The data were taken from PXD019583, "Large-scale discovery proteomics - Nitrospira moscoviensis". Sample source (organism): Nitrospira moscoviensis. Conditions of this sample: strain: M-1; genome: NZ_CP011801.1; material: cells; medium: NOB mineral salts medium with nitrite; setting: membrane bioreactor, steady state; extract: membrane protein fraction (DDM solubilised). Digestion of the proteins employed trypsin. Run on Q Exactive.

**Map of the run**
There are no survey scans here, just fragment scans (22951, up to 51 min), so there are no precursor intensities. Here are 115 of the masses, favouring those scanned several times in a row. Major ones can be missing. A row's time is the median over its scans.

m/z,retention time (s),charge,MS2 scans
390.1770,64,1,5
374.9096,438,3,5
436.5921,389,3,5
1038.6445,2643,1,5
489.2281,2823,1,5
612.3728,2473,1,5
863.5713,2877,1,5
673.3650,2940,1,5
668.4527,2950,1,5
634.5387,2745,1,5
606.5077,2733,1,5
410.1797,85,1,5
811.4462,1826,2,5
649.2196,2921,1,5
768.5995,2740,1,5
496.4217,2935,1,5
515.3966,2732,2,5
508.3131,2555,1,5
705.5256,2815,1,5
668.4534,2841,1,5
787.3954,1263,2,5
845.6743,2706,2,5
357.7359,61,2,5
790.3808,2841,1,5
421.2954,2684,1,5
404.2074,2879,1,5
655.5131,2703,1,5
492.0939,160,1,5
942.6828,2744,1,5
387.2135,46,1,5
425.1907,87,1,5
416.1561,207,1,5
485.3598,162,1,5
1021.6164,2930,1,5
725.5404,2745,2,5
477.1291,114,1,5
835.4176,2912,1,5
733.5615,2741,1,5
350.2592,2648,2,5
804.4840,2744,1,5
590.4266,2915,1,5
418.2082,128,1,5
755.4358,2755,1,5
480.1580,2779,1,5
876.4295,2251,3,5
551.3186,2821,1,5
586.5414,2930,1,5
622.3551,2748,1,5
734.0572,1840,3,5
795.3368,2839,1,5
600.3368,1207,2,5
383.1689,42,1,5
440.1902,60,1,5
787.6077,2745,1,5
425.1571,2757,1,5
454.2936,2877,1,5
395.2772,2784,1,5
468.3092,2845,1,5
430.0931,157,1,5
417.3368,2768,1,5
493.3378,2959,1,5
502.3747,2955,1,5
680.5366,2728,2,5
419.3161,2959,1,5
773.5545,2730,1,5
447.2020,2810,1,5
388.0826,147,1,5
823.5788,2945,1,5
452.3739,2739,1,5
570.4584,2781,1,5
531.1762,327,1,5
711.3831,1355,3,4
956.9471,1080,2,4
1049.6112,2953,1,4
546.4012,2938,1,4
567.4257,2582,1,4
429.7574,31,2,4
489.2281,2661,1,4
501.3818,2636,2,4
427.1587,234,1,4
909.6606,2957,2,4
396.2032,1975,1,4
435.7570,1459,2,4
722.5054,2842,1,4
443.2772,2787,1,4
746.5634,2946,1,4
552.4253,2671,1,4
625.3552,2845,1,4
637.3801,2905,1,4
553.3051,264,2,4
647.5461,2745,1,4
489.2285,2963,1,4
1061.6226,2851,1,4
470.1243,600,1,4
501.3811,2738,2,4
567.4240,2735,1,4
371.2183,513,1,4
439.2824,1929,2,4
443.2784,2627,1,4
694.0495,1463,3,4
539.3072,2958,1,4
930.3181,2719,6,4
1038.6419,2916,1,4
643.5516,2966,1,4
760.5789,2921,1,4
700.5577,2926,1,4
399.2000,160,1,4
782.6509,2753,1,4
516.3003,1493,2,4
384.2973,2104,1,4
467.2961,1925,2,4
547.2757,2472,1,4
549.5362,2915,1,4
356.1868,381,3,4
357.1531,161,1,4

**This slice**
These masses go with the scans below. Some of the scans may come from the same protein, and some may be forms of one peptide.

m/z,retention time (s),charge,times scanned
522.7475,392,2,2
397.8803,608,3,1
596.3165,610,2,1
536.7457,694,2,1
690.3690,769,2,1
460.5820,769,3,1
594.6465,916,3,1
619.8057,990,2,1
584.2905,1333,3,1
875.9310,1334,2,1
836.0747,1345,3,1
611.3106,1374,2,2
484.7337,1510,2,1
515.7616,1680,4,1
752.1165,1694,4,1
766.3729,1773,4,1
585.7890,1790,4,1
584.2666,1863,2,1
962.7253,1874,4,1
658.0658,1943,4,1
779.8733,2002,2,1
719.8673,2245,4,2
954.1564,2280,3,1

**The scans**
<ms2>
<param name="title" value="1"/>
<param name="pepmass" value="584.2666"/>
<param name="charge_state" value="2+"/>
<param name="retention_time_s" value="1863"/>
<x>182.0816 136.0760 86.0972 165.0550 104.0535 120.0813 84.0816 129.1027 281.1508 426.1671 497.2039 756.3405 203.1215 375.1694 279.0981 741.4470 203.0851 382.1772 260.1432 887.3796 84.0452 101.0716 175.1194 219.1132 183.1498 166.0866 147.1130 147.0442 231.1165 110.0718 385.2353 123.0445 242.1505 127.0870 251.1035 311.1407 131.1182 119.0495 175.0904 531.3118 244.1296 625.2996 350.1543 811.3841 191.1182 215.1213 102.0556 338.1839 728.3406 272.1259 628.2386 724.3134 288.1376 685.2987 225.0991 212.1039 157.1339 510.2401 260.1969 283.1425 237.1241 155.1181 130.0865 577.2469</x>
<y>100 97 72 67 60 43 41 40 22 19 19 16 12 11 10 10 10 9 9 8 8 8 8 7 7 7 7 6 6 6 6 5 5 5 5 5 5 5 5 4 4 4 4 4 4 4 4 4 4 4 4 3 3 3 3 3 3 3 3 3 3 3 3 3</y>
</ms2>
Sequence: MKDYFAMVY
P(correct): 0.99
Peak labels:
- y1, 182.0816
- immonium Y, 136.0760
- immonium M, 104.0535
- immonium F, 120.0813
- immonium K-NH3, 84.0816
- y2, 281.1508
- internal DYF, 426.1671
- internal DYFA, 497.2039
- b6, 756.3405
- internal MV-CO, 203.1215
- b3, 375.1694
- internal DY, 279.0981
- internal AM, 203.0851
- internal YFA, 382.1772
- b2, 260.1432
- b7, 887.3796
- internal FA, 219.1132
- internal MV, 231.1165
- internal DY-CO, 251.1035
- internal YF, 311.1407
- internal AM-CO, 175.0904
- internal KD, 244.1296
- internal FAM, 350.1543
- internal FA-CO, 191.1182
- a6, 728.3406
- b5, 685.2987
- internal YF-CO, 283.1425

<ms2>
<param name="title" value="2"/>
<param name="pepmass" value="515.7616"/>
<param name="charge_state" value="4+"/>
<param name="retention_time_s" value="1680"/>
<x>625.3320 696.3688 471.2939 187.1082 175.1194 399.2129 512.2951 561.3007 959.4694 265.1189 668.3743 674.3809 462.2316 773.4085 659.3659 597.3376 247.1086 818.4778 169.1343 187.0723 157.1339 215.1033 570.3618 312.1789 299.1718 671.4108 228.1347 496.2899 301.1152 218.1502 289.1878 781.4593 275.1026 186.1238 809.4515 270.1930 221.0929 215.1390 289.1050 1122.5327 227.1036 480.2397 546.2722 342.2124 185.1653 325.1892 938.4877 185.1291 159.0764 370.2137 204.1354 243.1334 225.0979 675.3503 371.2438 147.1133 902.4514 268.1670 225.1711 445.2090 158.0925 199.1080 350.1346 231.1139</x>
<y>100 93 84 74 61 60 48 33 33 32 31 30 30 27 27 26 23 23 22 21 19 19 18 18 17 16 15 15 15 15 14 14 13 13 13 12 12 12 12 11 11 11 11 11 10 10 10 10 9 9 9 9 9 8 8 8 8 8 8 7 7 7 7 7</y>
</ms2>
Sequence: RIEPEAIEYGENFISHR
P(correct): 0.99
Peak labels:
- b5, 625.3320
- b6, 696.3688
- y1, 175.1194
- y3, 399.2129
- y4, 512.2951
- y8, 959.4694
- a6, 668.3743
- y6, 773.4085
- y5, 659.3659
- a5, 597.3376
- internal GE, 187.0723
- internal AI-CO, 157.1339
- y2, 312.1789
- b4, 496.2899
- internal GEN, 301.1152
- a7, 781.4593
- b7, 809.4515
- b2, 270.1930
- internal YG, 221.0929
- internal IE-CO, 215.1390
- y9, 1122.5327
- internal EP, 227.1036
- y8^2, 480.2397
- b8, 938.4877
- internal AI, 185.1291
- internal GE-CO, 159.0764
- internal IE, 243.1334
- internal SH, 225.0979
- a3, 371.2438
- y7, 902.4514
- y1-NH3, 158.0925
- internal EP-CO, 199.1080
- internal EYG, 350.1346

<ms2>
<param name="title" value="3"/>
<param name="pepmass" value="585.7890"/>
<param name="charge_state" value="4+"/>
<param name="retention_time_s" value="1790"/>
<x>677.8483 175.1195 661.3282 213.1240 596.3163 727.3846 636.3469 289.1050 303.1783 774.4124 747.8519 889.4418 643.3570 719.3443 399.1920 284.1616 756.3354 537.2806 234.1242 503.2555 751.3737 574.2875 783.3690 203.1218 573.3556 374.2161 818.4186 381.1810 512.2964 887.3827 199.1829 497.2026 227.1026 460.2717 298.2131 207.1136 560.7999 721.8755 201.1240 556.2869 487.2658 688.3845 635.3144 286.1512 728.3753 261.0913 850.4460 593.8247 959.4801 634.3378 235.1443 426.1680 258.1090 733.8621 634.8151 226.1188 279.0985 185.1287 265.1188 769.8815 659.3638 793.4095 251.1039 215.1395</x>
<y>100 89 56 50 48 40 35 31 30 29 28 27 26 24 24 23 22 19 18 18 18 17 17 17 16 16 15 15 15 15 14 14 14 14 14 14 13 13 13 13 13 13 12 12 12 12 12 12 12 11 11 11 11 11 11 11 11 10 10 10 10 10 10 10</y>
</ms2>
Sequence: MKDYFAMVYANRVDVYAQR
P(correct): 0.99
Peak labels:
- y11^2, 677.8483
- y1, 175.1195
- y10^2, 596.3163
- y12^2, 727.3846
- y5, 636.3469
- y2, 303.1783
- b6, 756.3354
- y4, 537.2806
- y6, 751.3737
- y3, 374.2161
- b7, 887.3827
- internal DYFA, 497.2026
- y9^2, 560.7999
- y2-NH3, 286.1512
- y7, 850.4460
- internal DYF, 426.1680

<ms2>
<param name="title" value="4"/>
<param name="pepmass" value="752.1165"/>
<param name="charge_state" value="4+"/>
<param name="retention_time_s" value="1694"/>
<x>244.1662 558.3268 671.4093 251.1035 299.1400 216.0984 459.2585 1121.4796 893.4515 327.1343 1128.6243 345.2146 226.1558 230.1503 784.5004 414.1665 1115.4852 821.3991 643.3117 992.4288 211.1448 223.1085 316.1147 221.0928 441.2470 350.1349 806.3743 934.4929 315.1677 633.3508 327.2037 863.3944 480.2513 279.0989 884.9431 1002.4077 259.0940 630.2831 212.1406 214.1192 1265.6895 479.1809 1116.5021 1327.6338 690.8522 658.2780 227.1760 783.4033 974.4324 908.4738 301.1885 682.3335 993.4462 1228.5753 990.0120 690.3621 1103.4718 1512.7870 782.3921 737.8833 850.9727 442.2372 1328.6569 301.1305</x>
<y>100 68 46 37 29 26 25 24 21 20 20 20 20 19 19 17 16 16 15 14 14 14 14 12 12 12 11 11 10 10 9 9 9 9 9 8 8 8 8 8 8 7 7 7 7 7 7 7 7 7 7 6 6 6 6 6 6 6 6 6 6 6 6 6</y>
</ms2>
Sequence: TKSYYYGEEVGYWNHGDTALIVNTPK
P(correct): 0.99
Peak labels:
- y2, 244.1662
- y5, 558.3268
- y6, 671.4093
- internal SY, 251.1035
- internal YY-CO, 299.1400
- internal NT, 216.0984
- y4, 459.2585
- b9, 1121.4796
- y16^2, 893.4515
- internal YY, 327.1343
- y11, 1128.6243
- y3, 345.2146
- y2-H2O, 226.1558
- b2, 230.1503
- y7, 784.5004
- internal SYY, 414.1665
- b5, 643.3117
- b8, 992.4288
- internal SY-CO, 223.1085
- internal GEE, 316.1147
- internal YG, 221.0928
- y4-H2O, 441.2470
- internal YGE, 350.1349
- b6, 806.3743
- internal VNT, 315.1677
- y12^2, 633.3508
- y3-H2O, 327.2037
- b7, 863.3944
- b4, 480.2513
- y16-NH3^2, 884.9431
- internal EE, 259.0940
- b11-H2O^2, 630.2831
- b2-H2O, 212.1406
- internal VN, 214.1192
- y12, 1265.6895
- internal YGEE, 479.1809
- internal LI, 227.1760
- y14^2, 783.4033
- b8-H2O, 974.4324
- y13^2, 690.3621
- b9-H2O, 1103.4718
- internal WN, 301.1305

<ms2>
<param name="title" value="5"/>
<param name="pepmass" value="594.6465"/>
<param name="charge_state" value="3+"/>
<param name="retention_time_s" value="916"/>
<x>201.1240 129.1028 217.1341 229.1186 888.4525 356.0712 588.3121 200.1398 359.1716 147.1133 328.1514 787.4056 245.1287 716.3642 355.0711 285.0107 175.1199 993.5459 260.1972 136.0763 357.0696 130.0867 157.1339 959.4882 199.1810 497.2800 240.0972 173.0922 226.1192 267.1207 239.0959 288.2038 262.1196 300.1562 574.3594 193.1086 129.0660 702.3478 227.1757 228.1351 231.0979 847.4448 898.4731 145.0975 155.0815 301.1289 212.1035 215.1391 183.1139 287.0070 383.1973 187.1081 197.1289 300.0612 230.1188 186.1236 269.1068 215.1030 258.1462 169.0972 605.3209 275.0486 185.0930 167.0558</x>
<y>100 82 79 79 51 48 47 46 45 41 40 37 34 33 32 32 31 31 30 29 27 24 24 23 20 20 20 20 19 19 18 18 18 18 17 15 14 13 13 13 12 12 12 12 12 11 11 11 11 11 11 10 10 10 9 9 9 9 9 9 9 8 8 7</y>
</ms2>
Sequence: PFNITTDPNAHGKEIK
P(correct): 0.90
Peak labels:
- y1-H2O, 129.1028
- a2, 217.1341
- b3, 359.1716
- y1, 147.1133
- b2, 245.1287
- y9, 993.5459
- y2, 260.1972
- y1-NH3, 130.0867
- y9^2, 497.2800
- y5, 574.3594
- y11^2, 605.3209

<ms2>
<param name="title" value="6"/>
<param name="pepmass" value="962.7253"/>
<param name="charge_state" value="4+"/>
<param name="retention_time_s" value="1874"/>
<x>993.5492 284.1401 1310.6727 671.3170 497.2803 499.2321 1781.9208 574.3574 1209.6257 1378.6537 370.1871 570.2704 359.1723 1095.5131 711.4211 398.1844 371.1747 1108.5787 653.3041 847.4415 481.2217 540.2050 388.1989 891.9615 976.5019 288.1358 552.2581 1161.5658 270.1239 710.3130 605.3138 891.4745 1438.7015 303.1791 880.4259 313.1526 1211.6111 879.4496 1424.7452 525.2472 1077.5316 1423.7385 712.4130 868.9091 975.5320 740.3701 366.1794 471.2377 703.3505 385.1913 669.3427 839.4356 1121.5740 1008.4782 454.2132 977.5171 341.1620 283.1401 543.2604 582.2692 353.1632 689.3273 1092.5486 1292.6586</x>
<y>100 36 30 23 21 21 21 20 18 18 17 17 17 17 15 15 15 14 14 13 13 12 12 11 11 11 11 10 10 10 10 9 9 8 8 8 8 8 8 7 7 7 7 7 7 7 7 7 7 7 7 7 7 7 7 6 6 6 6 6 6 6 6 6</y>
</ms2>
Sequence: AGTWTATPWSGAGLAVHTGEDPFNITTDPNAHGKEIK
P(correct): 0.45
Alternatives: AGTWTATPWSGAGIAVHTGEDPFNITTDPNAHGKEIK (prob. 0.45)
Peak labels, taking the likeliest candidate:
- y9, 993.5492
- internal PW, 284.1401
- y12, 1310.6727
- b7-H2O, 671.3170
- y9^2, 497.2803
- b5-H2O, 499.2321
- y16, 1781.9208
- y5, 574.3574
- y11, 1209.6257
- b6-H2O, 570.2704
- internal WTA, 359.1723
- y6, 711.4211
- b4-H2O, 398.1844
- internal PWS, 371.1747
- y10, 1108.5787
- internal TW, 288.1358
- internal TW-H2O, 270.1239
- y11^2, 605.3138
- y16^2, 891.4745
- y28^2, 1438.7015
- y13 iso1, 1424.7452
- y13, 1423.7385
- y9-H2O, 975.5320
- internal TPW, 385.1913
- internal WTA-H2O, 341.1620
- internal PNA, 283.1401
- internal PWS-H2O, 353.1632
- b7, 689.3273
- y20^2, 1092.5486
- y12-H2O, 1292.6586

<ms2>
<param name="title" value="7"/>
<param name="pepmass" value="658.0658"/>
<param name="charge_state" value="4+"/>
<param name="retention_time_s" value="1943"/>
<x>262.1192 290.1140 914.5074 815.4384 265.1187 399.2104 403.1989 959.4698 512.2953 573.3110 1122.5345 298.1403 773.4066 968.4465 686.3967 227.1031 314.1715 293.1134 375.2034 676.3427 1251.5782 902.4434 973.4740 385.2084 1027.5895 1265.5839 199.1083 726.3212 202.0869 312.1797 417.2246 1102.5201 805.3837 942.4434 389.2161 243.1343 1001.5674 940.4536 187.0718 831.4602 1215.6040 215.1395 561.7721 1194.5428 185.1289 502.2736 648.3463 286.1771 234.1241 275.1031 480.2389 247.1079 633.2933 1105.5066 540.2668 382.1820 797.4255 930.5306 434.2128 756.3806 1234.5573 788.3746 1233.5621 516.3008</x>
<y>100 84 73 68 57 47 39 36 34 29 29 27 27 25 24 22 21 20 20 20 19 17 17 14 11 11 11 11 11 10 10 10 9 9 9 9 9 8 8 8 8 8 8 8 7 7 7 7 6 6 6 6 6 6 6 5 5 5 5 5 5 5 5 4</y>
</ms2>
Against scan 2, this peptide measures about 569.22 Da heavier. The peaks in common include that scan's y2, y3, y4, y6, y7, y8, y8^2 and y9. Moved by the same mass: scan 2's b5 to 1194.5428 (b9 here), b6 to 1265.5839 (b10 here).
Sequence: YENYRIEPEAIEYGENFISHR
P(correct): 0.99
Peak labels:
- a2, 265.1187
- y3, 399.2104
- y8, 959.4698
- y4, 512.2953
- y9, 1122.5345
- internal PEA, 298.1403
- y6, 773.4066
- b7, 968.4465
- internal EAI, 314.1715
- b2, 293.1134
- internal NFI, 375.2034
- y10, 1251.5782
- y7, 902.4434
- b10, 1265.5839
- b5, 726.3212
- y2, 312.1797
- y8-NH3, 942.4434
- a7, 940.4536
- y9^2, 561.7721
- b9, 1194.5428
- b2-H2O, 275.1031
- y8^2, 480.2389
- b10^2, 633.2933
- y9-NH3, 1105.5066
- internal PEAIE, 540.2668
- y3-NH3, 382.1820
- internal NYR, 434.2128
- y6-NH3, 756.3806
- y10-NH3, 1234.5573
- y10-H2O, 1233.5621

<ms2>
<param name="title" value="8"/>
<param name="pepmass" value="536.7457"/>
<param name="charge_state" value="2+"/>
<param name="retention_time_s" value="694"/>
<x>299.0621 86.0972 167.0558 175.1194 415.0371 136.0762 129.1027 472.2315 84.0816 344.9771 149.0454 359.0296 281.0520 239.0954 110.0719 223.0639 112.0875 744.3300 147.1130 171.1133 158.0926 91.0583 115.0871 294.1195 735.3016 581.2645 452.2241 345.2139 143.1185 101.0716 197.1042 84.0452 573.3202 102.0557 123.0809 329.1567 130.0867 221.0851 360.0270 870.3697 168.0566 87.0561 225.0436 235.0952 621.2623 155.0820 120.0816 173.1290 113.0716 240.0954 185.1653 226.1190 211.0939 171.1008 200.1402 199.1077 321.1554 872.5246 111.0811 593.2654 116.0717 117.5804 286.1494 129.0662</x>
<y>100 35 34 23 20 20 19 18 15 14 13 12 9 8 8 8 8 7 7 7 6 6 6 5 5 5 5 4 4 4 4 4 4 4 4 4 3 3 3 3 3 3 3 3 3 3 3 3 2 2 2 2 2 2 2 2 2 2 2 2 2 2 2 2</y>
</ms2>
Sequence: [+27.9949]-SGRYENYR
P(correct): 0.30
Peak labels:
- y1, 175.1194
- immonium Y, 136.0762
- immonium R-NH3, 112.0875
- y5, 744.3300
- y1-NH3, 158.0926
- b6, 735.3016
- y4, 581.2645
- y3, 452.2241
- immonium E-H2O, 84.0452
- immonium E, 102.0557
- b3, 329.1567
- immonium N, 87.0561
- b5, 621.2623
- y2-NH3, 321.1554
- a5, 593.2654

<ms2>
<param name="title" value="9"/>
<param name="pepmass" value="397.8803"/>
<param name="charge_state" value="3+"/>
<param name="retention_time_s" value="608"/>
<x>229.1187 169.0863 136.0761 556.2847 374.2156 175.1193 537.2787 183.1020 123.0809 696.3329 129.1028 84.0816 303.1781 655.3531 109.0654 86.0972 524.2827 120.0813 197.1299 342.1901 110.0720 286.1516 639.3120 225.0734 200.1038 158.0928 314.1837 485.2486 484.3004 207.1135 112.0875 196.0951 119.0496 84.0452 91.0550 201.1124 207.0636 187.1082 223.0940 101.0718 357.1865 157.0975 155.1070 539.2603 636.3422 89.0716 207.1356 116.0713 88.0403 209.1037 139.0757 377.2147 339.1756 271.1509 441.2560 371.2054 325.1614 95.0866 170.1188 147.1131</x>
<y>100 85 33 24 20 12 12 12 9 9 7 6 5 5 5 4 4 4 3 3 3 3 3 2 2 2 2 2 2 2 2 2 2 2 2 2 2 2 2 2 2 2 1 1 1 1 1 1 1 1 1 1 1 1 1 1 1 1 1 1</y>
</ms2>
Compared with scan 3, the neutral mass is about 1148.51 Da lighter. Shared peaks include scan 3's y1, y2, y3, y4 and y5.
Sequence: ANRVDVYAQR
P(correct): 0.99
Peak labels:
- immonium Y, 136.0761
- b5, 556.2847
- y3, 374.2156
- y1, 175.1193
- y4, 537.2787
- y2, 303.1781
- b6, 655.3531
- b3, 342.1901
- y2-NH3, 286.1516
- a2, 158.0928
- internal NRVD, 485.2486
- immonium R-NH3, 112.0875
- immonium Q-NH3, 84.0452
- immonium Q, 101.0718
- y3-NH3, 357.1865
- b5-NH3, 539.2603
- y5, 636.3422
- immonium D, 88.0403
- b4, 441.2560
- internal RVD, 371.2054
- b3-NH3, 325.1614

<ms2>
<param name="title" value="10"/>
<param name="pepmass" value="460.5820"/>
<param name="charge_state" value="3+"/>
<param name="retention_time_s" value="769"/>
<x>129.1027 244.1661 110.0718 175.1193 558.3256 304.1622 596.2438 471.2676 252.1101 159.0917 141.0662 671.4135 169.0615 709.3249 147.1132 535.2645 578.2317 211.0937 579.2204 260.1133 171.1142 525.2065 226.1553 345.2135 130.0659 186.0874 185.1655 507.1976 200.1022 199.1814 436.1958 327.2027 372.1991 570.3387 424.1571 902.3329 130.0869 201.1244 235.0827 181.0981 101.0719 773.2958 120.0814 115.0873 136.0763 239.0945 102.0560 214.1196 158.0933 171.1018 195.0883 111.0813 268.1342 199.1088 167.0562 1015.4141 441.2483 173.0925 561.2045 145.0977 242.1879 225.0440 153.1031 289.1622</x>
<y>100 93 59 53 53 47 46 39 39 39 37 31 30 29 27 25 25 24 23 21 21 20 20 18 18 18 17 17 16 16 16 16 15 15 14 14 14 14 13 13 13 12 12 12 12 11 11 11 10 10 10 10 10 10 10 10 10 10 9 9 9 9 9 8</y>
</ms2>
Relative to scan 4, this peptide measures about 1625.71 Da lighter. Recurring here: scan 4's y2, y3, y5 and y6.
Sequence: NHGDTALIVNTPK
P(correct): 0.99
Peak labels:
- y1-H2O, 129.1027
- y2, 244.1661
- immonium H, 110.0718
- y5, 558.3256
- b6, 596.2438
- b2, 252.1101
- y6, 671.4135
- b7, 709.3249
- y1, 147.1132
- b6-H2O, 578.2317
- b6-NH3, 579.2204
- b5, 525.2065
- y2-H2O, 226.1553
- y3, 345.2135
- b5-H2O, 507.1976
- y3-H2O, 327.2027
- b4, 424.1571
- y1-NH3, 130.0869
- b2-NH3, 235.0827
- y4-H2O, 441.2483

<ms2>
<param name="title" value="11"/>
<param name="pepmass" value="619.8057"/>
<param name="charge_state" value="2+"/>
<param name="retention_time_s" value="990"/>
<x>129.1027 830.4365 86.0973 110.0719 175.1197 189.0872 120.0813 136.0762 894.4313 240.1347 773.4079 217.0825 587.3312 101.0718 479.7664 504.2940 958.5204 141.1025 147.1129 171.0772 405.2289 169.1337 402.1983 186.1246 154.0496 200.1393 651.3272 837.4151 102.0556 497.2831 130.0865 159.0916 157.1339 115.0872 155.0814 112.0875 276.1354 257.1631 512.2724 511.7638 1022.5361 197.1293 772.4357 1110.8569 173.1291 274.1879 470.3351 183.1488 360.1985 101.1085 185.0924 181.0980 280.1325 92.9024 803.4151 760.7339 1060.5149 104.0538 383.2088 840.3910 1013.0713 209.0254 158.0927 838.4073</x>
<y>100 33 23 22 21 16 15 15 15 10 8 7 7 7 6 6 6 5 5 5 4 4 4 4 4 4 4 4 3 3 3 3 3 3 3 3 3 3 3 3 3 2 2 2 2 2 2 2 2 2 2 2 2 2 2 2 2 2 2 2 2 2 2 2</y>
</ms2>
Sequence: SEKGWM[+15.9949]VMVR
P(correct): 0.99
Peak labels:
- y7-CH4SO, 830.4365
- y1, 175.1197
- a2, 189.0872
- y7, 894.4313
- b2, 217.0825
- y5-CH4SO, 587.3312
- y8-CH4SO^2, 479.7664
- y4, 504.2940
- y3, 405.2289
- b4, 402.1983
- y5, 651.3272
- y6, 837.4151
- immonium E, 102.0556
- immonium W, 159.0916
- immonium R-NH3, 112.0875
- y2-NH3, 257.1631
- y8^2, 511.7638
- y8, 1022.5361
- y2, 274.1879
- immonium K, 101.1085
- immonium M, 104.0538
- y1-NH3, 158.0927

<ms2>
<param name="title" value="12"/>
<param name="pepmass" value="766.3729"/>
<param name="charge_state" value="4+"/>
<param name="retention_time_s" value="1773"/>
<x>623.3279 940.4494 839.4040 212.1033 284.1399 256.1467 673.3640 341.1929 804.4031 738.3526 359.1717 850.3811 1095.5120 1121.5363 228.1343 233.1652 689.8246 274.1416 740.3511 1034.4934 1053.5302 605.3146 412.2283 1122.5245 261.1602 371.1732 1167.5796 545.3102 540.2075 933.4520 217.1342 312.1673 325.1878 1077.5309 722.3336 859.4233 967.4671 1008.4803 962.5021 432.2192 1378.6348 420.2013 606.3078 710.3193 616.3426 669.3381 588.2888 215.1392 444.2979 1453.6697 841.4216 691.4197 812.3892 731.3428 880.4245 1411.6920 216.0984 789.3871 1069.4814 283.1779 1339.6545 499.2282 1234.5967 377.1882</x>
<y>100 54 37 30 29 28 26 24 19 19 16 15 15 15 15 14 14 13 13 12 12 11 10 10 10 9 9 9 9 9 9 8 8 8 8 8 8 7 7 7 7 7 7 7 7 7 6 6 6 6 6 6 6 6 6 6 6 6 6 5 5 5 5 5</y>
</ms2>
Sequence: TATPWSGAGLAVHTGEDPFNITTDPNAHGK
P(correct): 0.45
Alternatives: TATPWSGAGIAVHTGEDPFNITTDPNAHGK (prob. 0.45)
Peak labels, taking the likeliest candidate:
- y6, 623.3279
- y9, 940.4494
- y8, 839.4040
- y3, 341.1929
- y7, 738.3526
- internal PFN, 359.1717
- b3, 274.1416
- y10, 1053.5302
- y4, 412.2283
- internal PWS, 371.1732
- y11, 1167.5796
- y6^2, 312.1673
- y8^2, 420.2013
- y6-NH3, 606.3078
- y13, 1411.6920
- internal SGA, 216.0984
- internal PWSGA, 499.2282

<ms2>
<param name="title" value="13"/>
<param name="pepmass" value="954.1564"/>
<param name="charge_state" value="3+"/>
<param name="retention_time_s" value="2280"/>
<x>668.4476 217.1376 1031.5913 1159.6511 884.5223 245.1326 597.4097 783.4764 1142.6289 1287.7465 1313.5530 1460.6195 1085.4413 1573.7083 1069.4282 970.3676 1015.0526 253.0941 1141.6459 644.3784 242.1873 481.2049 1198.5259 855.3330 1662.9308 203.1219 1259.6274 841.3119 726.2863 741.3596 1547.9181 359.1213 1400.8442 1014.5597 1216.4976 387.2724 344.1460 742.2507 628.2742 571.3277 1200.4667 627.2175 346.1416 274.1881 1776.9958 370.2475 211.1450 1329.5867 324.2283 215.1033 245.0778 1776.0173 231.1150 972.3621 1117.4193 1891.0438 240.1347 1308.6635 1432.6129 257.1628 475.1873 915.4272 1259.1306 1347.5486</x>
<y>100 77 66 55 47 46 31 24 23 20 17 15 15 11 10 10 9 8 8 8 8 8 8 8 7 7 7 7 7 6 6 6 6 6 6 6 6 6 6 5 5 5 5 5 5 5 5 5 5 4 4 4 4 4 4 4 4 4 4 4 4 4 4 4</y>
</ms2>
Sequence: IMVDENMHDIDFLKQFTDAPILVR
P(correct): 0.99
Peak labels:
- y6, 668.4476
- a2, 217.1376
- y9, 1031.5913
- y10, 1159.6511
- y8, 884.5223
- b2, 245.1326
- y5, 597.4097
- y7, 783.4764
- y10-NH3, 1142.6289
- y11, 1287.7465
- b11, 1313.5530
- b12, 1460.6195
- b9, 1085.4413
- b13, 1573.7083
- y17^2 iso1, 1015.0526
- internal HD, 253.0941
- y10-H2O, 1141.6459
- y11^2, 644.3784
- internal LK, 242.1873
- internal HDID, 481.2049
- b10, 1198.5259
- y14, 1662.9308
- internal MV-CO, 203.1219
- y21^2 iso1, 1259.6274
- internal DEN, 359.1213
- y17^2, 1014.5597
- y3, 387.2724
- internal VDE, 344.1460
- y10-H2O^2, 571.3277
- internal MVD, 346.1416
- y2, 274.1881
- y3-NH3, 370.2475
- internal PI, 211.1450
- internal PIL, 324.2283
- internal VD, 215.1033
- internal DE, 245.0778
- y15, 1776.0173
- internal MV, 231.1150
- y16, 1891.0438
- y22^2, 1308.6635
- y2-NH3, 257.1628
- internal MVDE, 475.1873
- b15^2, 915.4272
- y21^2, 1259.1306

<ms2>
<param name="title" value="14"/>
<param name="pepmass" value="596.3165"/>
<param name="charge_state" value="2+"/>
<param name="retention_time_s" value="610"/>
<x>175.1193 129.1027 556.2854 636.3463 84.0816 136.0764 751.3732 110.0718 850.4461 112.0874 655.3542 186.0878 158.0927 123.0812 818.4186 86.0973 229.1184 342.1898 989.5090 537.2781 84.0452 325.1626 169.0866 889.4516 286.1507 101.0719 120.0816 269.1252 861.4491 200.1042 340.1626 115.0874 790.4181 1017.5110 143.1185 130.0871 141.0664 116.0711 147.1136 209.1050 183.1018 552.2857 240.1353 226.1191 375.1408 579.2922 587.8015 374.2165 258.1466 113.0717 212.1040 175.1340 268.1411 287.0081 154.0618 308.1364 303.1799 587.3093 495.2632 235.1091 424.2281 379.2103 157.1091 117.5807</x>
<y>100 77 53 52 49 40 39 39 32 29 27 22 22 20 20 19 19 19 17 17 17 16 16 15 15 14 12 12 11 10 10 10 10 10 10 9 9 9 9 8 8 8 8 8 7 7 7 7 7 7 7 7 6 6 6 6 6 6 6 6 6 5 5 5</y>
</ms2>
Same neutral mass as scan 9, in a different charge state and at about the same time. Shared peaks include that scan's b3, b5, b6, y1, y2, y3, y4 and y5.
Sequence: ANRVDVYAQR
P(correct): 0.99
Peak labels:
- y1, 175.1193
- b5, 556.2854
- y5, 636.3463
- immonium Y, 136.0764
- y6, 751.3732
- y7, 850.4461
- immonium R-NH3, 112.0874
- b6, 655.3542
- b2, 186.0878
- a2, 158.0927
- b7, 818.4186
- b3, 342.1898
- y8-NH3, 989.5090
- y4, 537.2781
- immonium Q-NH3, 84.0452
- b3-NH3, 325.1626
- b8, 889.4516
- y2-NH3, 286.1507
- immonium Q, 101.0719
- internal AQ, 200.1042
- a7, 790.4181
- b9, 1017.5110
- y9-NH3^2, 552.2857
- precursor-NH3^2, 587.8015
- y3, 374.2165
- y2, 303.1799
- precursor-H2O^2, 587.3093
- y8-NH3^2, 495.2632
- internal YA, 235.1091
- b4-NH3, 424.2281
- y1-H2O, 157.1091

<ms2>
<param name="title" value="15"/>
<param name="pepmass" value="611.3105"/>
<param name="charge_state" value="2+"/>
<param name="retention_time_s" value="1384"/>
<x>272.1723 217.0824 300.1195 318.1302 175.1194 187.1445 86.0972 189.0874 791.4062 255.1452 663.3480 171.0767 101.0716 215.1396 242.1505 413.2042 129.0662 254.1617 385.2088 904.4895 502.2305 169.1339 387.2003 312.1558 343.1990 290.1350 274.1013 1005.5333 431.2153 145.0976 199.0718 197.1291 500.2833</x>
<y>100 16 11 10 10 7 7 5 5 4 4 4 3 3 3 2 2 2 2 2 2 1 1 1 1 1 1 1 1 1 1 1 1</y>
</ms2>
Sequence: TDTLQYLDPR
P(correct): 0.99
Peak labels:
- y2, 272.1723
- b2, 217.0824
- b3-H2O, 300.1195
- b3, 318.1302
- y1, 175.1194
- internal TL-CO, 187.1445
- immonium L/I, 86.0972
- a2, 189.0874
- y6, 791.4062
- y2-NH3, 255.1452
- y5, 663.3480
- immonium Q, 101.0716
- internal TL, 215.1396
- internal LQ, 242.1505
- b4-H2O, 413.2042
- y2-H2O, 254.1617
- y7, 904.4895
- y3, 387.2003
- internal TLQ, 343.1990
- a3, 290.1350
- y8, 1005.5333
- b4, 431.2153
- b2-H2O, 199.0718
- internal TL-H2O, 197.1291
- y4, 500.2833

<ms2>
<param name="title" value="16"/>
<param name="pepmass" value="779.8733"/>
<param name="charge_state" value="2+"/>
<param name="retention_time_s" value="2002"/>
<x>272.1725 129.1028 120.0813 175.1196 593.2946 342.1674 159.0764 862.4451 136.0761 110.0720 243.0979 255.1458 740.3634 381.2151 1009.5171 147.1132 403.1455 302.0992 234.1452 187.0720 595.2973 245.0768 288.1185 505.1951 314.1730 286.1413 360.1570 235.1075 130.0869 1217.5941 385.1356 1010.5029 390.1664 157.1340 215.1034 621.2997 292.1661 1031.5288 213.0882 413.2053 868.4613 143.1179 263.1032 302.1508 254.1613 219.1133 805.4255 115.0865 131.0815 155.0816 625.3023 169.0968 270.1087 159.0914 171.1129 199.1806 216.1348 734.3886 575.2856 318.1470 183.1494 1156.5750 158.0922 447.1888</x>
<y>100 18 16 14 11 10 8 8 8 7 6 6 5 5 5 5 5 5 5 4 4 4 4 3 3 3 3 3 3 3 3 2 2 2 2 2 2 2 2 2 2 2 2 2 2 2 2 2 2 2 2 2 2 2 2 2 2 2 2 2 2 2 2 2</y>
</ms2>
Sequence: [+27.9949]-DVVADYKFPDFSK
P(correct): 0.85
Peak labels:
- y1-H2O, 129.1028
- immonium F, 120.0813
- y5, 593.2946
- b3, 342.1674
- immonium Y, 136.0761
- b2, 243.0979
- y6, 740.3634
- y3, 381.2151
- y1, 147.1132
- y2, 234.1452
- a3, 314.1730
- internal VAD, 286.1413
- internal FPD, 360.1570
- y1-NH3, 130.0869
- y10, 1217.5941
- a2, 215.1034
- y8, 1031.5288
- b4, 413.2053
- y7, 868.4613
- y2-H2O, 216.1348
- y5-H2O, 575.2856
- internal PDFS, 447.1888

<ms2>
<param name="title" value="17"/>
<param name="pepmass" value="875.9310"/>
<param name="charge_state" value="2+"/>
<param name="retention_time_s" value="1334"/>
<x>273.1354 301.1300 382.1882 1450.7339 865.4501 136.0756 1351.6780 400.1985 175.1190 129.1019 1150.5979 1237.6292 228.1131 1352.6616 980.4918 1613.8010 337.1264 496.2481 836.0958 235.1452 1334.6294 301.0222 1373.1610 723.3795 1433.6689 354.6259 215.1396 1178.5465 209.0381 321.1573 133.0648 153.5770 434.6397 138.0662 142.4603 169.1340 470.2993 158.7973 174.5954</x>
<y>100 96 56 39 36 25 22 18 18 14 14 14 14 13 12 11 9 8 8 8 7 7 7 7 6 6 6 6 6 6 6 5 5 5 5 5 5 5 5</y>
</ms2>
Sequence: HYVNSGIDAALNGTYR
P(correct): 0.99
Peak labels:
- a2, 273.1354
- b2, 301.1300
- b3-H2O, 382.1882
- y14, 1450.7339
- y8, 865.4501
- immonium Y, 136.0756
- y13, 1351.6780
- b3, 400.1985
- y1, 175.1190
- y11, 1150.5979
- y12, 1237.6292
- y9, 980.4918
- y15, 1613.8010
- y4, 496.2481
- y13-NH3, 1334.6294
- y6, 723.3795
- y2-NH3, 321.1573

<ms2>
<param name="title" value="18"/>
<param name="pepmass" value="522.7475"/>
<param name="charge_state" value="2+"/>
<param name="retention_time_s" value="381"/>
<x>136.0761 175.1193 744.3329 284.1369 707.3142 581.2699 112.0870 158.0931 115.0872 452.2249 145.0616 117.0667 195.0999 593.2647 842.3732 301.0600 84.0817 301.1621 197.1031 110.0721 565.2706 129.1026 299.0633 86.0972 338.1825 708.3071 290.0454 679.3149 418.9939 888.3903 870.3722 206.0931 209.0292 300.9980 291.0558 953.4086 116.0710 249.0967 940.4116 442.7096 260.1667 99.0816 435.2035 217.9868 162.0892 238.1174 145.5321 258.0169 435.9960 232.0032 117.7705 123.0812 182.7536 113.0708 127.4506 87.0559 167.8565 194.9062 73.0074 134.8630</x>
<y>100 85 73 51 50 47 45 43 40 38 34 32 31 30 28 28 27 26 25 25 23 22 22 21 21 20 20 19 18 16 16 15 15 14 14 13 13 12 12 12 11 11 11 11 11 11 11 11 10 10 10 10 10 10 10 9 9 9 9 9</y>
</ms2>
Sequence: SGRYENYR
P(correct): 0.99
Peak labels:
- immonium Y, 136.0761
- y1, 175.1193
- y5, 744.3329
- b3-NH3, 284.1369
- b6, 707.3142
- y4, 581.2699
- immonium R-NH3, 112.0870
- y1-NH3, 158.0931
- y3, 452.2249
- b2, 145.0616
- a2, 117.0667
- b5, 593.2647
- b3, 301.1621
- a5, 565.2706
- y2, 338.1825
- a6, 679.3149
- b7, 870.3722
- y3-NH3, 435.2035
- immonium N, 87.0559

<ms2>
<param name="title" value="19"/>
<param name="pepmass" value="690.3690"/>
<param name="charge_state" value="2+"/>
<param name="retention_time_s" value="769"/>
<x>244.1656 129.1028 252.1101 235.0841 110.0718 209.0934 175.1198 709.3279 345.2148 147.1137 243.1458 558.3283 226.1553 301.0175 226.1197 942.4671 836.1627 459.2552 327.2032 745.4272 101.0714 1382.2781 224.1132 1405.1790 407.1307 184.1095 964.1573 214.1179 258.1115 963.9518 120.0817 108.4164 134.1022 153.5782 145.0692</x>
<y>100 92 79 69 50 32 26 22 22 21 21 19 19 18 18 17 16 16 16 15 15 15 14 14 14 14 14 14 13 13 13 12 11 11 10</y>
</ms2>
The same neutral mass as scan 10, in a different charge state and at about the same time. The peaks in common include that scan's b2, b7, y1, y2, y3 and y5.
Sequence: NHGDTALIVNTPK
P(correct): 0.99
Peak labels:
- y2, 244.1656
- y1-H2O, 129.1028
- b2, 252.1101
- b2-NH3, 235.0841
- immonium H, 110.0718
- b7, 709.3279
- y3, 345.2148
- y1, 147.1137
- y5, 558.3283
- y2-H2O, 226.1553
- y4, 459.2552
- y3-H2O, 327.2032
- a2, 224.1132
- b4-NH3, 407.1307
- internal VN, 214.1179

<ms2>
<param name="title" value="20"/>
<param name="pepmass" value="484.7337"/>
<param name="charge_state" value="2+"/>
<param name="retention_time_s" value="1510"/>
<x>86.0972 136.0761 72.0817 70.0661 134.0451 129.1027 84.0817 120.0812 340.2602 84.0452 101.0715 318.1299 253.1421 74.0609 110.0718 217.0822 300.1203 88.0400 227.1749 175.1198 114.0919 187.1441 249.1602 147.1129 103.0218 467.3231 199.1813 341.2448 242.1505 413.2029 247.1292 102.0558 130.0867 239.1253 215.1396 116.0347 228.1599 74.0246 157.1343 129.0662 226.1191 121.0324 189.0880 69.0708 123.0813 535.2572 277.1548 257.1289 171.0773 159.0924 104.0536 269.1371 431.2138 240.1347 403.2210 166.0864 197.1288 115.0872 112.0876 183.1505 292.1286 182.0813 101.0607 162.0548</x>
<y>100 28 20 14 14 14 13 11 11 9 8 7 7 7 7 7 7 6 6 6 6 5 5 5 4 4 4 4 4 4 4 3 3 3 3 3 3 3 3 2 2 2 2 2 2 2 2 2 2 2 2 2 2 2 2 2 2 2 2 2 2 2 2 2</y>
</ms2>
Against scan 15, this peptide measures about 253.15 Da lighter. Recurring here: that scan's b2, b3 and b4. Shifted by that mass: that scan's y3 to 134.0451 (y1 here), y4 to 247.1292 (y2 here).
Sequence: TDTLQYLD
P(correct): 0.50
Peak labels:
- immonium L/I, 86.0972
- immonium Y, 136.0761
- y1, 134.0451
- immonium Q-NH3, 84.0452
- immonium Q, 101.0715
- b3, 318.1299
- a1, 74.0609
- b2, 217.0822
- b3-H2O, 300.1203
- immonium D, 88.0400
- internal TL-CO, 187.1441
- internal YL-CO, 249.1602
- internal LQ, 242.1505
- b4-H2O, 413.2029
- y2, 247.1292
- internal TL, 215.1396
- y1-H2O, 116.0347
- a2, 189.0880
- internal YL, 277.1548
- b4, 431.2138
- a4, 403.2210
- internal TL-H2O, 197.1288
- internal QY, 292.1286

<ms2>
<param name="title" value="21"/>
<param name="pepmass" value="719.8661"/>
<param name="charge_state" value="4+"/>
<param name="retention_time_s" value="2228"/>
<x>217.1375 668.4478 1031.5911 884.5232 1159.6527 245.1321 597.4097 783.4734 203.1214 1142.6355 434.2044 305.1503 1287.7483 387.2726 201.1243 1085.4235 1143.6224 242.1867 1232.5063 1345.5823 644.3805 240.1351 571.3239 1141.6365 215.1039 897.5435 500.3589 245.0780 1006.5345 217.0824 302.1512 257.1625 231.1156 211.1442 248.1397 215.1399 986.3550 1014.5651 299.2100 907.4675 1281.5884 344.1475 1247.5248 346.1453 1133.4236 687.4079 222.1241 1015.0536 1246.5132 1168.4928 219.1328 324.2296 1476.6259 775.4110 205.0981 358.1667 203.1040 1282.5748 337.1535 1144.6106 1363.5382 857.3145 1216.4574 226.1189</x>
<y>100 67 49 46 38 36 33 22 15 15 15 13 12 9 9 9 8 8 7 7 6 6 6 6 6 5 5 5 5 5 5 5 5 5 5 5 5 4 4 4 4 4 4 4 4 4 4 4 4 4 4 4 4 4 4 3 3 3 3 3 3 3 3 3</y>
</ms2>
Compared with scan 13, the neutral mass is about 15.99 Da heavier. Recurring here: scan 13's y6, y7, y8, y9, y10, y11, y11^2 and y17^2. Shifted by that mass: scan 13's b12 to 1476.6259.
Sequence: IMVDENM[+15.9949]HDIDFLKQFTDAPILVR
P(correct): 0.98
Peak labels:
- a2, 217.1375
- y6, 668.4478
- y9, 1031.5911
- y8, 884.5232
- y10, 1159.6527
- b2, 245.1321
- y5, 597.4097
- y7, 783.4734
- internal MV-CO, 203.1214
- y10-NH3, 1142.6355
- y11, 1287.7483
- y3, 387.2726
- internal LK, 242.1867
- y11^2, 644.3805
- y10-H2O^2, 571.3239
- y10-H2O, 1141.6365
- internal VD, 215.1039
- y4, 500.3589
- internal DE, 245.0780
- internal TD, 217.0824
- y2-NH3, 257.1625
- internal MV, 231.1156
- internal PI, 211.1442
- y17^2, 1014.5651
- y5^2, 299.2100
- internal VDE, 344.1475
- internal MVD, 346.1453
- internal PIL, 324.2296
- b12, 1476.6259

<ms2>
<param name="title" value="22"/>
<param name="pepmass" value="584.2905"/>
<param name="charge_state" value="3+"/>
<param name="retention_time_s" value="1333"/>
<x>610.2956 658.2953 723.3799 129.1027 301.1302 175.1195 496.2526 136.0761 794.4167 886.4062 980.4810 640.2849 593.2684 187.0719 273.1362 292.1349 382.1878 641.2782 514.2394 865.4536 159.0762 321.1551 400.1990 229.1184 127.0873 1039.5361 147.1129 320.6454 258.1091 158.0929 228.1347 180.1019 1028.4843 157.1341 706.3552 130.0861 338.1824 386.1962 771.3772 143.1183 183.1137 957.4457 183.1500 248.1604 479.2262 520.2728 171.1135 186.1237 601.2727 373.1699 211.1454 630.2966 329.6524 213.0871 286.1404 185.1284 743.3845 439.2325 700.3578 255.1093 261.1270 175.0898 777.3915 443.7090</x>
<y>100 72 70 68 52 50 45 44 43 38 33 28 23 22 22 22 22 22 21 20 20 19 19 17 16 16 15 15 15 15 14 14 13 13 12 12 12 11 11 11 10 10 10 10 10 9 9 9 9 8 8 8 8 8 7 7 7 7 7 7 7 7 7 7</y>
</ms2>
Same neutral mass as scan 17, at another charge and at about the same time. The peaks in common include scan 17's b2, b3, y1, y4, y6, y8 and y9.
Sequence: HYVNSGIDAALNGTYR
P(correct): 0.99
Peak labels:
- y5, 610.2956
- b6, 658.2953
- y6, 723.3799
- b2, 301.1302
- y1, 175.1195
- y4, 496.2526
- immonium Y, 136.0761
- y7, 794.4167
- b8, 886.4062
- y9, 980.4810
- b6-H2O, 640.2849
- y5-NH3, 593.2684
- internal DA, 187.0719
- a2, 273.1362
- b5-H2O^2, 292.1349
- b3-H2O, 382.1878
- b4, 514.2394
- y8, 865.4536
- internal GT, 159.0762
- y2-NH3, 321.1551
- b3, 400.1990
- internal ID, 229.1184
- b6-H2O^2, 320.6454
- internal DAA, 258.1091
- y1-NH3, 158.0929
- internal LN, 228.1347
- b10, 1028.4843
- internal AL-CO, 157.1341
- y6-NH3, 706.3552
- y2, 338.1824
- b7^2, 386.1962
- b7, 771.3772
- internal GI-CO, 143.1183
- b9, 957.4457
- b9^2, 479.2262
- internal GI, 171.1135
- b5, 601.2727
- internal SGID, 373.1699
- a6, 630.2966
- b6^2, 329.6524
- internal GID, 286.1404
- internal AL, 185.1284
- a7, 743.3845
- y3, 439.2325
- y7-NH3, 777.3915
- b8^2, 443.7090

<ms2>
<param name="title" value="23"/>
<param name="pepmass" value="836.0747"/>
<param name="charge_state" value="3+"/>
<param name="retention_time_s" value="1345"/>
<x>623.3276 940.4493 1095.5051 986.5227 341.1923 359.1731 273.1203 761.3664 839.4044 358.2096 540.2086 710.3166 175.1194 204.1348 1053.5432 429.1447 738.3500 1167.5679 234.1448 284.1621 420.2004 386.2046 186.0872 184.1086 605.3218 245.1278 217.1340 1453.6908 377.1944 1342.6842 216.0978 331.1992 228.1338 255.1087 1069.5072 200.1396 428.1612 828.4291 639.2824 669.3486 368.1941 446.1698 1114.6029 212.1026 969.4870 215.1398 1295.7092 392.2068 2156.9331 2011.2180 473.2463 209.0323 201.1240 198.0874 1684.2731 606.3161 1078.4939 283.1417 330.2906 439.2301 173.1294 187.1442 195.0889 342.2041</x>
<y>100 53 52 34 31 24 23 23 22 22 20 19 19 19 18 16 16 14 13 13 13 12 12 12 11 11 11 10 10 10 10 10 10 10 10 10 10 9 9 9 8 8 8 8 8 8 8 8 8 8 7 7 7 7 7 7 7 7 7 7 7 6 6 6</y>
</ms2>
Sequence: SGAGLAVHTGEDPFNITTDPNAHGK
P(correct): 0.50
Alternatives: SGAGIAVHTGEDPFNITTDPNAHGK (prob. 0.50)
Peak labels, taking the likeliest candidate:
- y6, 623.3276
- y9, 940.4493
- b12, 1095.5051
- y3, 341.1923
- internal PFN, 359.1731
- b4, 273.1203
- y8, 839.4044
- a5, 358.2096
- y2, 204.1348
- y10, 1053.5432
- y7, 738.3500
- y11, 1167.5679
- y8^2, 420.2004
- b5, 386.2046
- internal NA, 186.0872
- internal PN-CO, 184.1086
- internal PF, 245.1278
- internal PF-CO, 217.1340
- b15, 1453.6908
- b3, 216.0978
- internal NI, 228.1338
- b4-H2O, 255.1087
- internal NI-CO, 200.1396
- b5-H2O, 368.1941
- internal PN, 212.1026
- internal IT, 215.1398
- b3-H2O, 198.0874
- internal PNA, 283.1417
- b6-H2O, 439.2301
- internal IT-CO, 187.1442
- internal HG, 195.0889

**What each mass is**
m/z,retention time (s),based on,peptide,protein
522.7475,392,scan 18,SGRYENYR,"Putative Nitrite oxidoreductase, alpha subunit (A0A0K2GJY5)"
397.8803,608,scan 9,ANRVDVYAQR,"Putative Nitrite oxidoreductase, alpha subunit (A0A0K2GJY5)"
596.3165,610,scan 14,ANRVDVYAQR,"Putative Nitrite oxidoreductase, alpha subunit (A0A0K2GJY5)"
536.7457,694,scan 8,[+27.9949]-SGRYENYR (only a guess),"Putative Nitrite oxidoreductase, alpha subunit (A0A0K2GJY5), if the peptide is right"
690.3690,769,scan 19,NHGDTALIVNTPK,"Putative Nitrite oxidoreductase, alpha subunit (A0A0K2GJY5)"
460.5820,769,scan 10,NHGDTALIVNTPK,"Putative Nitrite oxidoreductase, alpha subunit (A0A0K2GJY5)"
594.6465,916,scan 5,PFNITTDPNAHGKEIK,"Putative Nitrite oxidoreductase, alpha subunit (A0A0K2GJY5)"
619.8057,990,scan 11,SEKGWM[+15.9949]VMVR,"Putative Nitrite oxidoreductase, alpha subunit (A0A0K2GJY5)"
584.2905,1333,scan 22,HYVNSGIDAALNGTYR,"Putative Nitrite oxidoreductase, alpha subunit (A0A0K2GJY5)"
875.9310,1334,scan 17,HYVNSGIDAALNGTYR,"Putative Nitrite oxidoreductase, alpha subunit (A0A0K2GJY5)"
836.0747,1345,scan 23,SGAGLAVHTGEDPFNITTDPNAHGK (I or L uncertain),"Putative Nitrite oxidoreductase, alpha subunit (A0A0K2GJY5)"
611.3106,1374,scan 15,TDTLQYLDPR,"Putative Nitrite oxidoreductase, alpha subunit (A0A0K2GJY5)"
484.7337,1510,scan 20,TDTLQYLD (uncertain),"Putative Nitrite oxidoreductase, alpha subunit (A0A0K2GJY5), if the peptide is right"
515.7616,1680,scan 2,RIEPEAIEYGENFISHR,"Putative Nitrite oxidoreductase, alpha subunit (A0A0K2GJY5)"
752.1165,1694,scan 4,TKSYYYGEEVGYWNHGDTALIVNTPK,"Putative Nitrite oxidoreductase, alpha subunit (A0A0K2GJY5)"
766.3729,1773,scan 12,TATPWSGAGLAVHTGEDPFNITTDPNAHGK (I or L uncertain),"Putative Nitrite oxidoreductase, alpha subunit (A0A0K2GJY5)"
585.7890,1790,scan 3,MKDYFAMVYANRVDVYAQR,"Putative Nitrite oxidoreductase, alpha subunit (A0A0K2GJY5)"
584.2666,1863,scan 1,MKDYFAMVY,"Putative Nitrite oxidoreductase, alpha subunit (A0A0K2GJY5)"
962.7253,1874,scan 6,AGTWTATPWSGAGLAVHTGEDPFNITTDPNAHGKEIK (I or L uncertain),"Putative Nitrite oxidoreductase, alpha subunit (A0A0K2GJY5)"
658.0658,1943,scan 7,YENYRIEPEAIEYGENFISHR,"Putative Nitrite oxidoreductase, alpha subunit (A0A0K2GJY5)"
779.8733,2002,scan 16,[+27.9949]-DVVADYKFPDFSK,"Putative Nitrite oxidoreductase, alpha subunit (A0A0K2GJY5)"
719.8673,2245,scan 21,IMVDENM[+15.9949]HDIDFLKQFTDAPILVR,"Putative Nitrite oxidoreductase, alpha subunit (A0A0K2GJY5)"
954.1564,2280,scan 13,IMVDENMHDIDFLKQFTDAPILVR,"Putative Nitrite oxidoreductase, alpha subunit (A0A0K2GJY5)"

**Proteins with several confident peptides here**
- Scans 1, 2, 3, 4, 5, 6, 7, 9, 10, 11, 12, 13, 14, 15, 16, 17, 18, 19, 21, 22 and 23: 17 peptides of Putative Nitrite oxidoreductase, alpha subunit (NITMOv2_4538, A0A0K2GJY5). These scans cover residues 366-412, 453-468, 569-631, 754-772, 791-800 and 821-844 of its 1145 residues. Scans 8 and 20 may belong here too.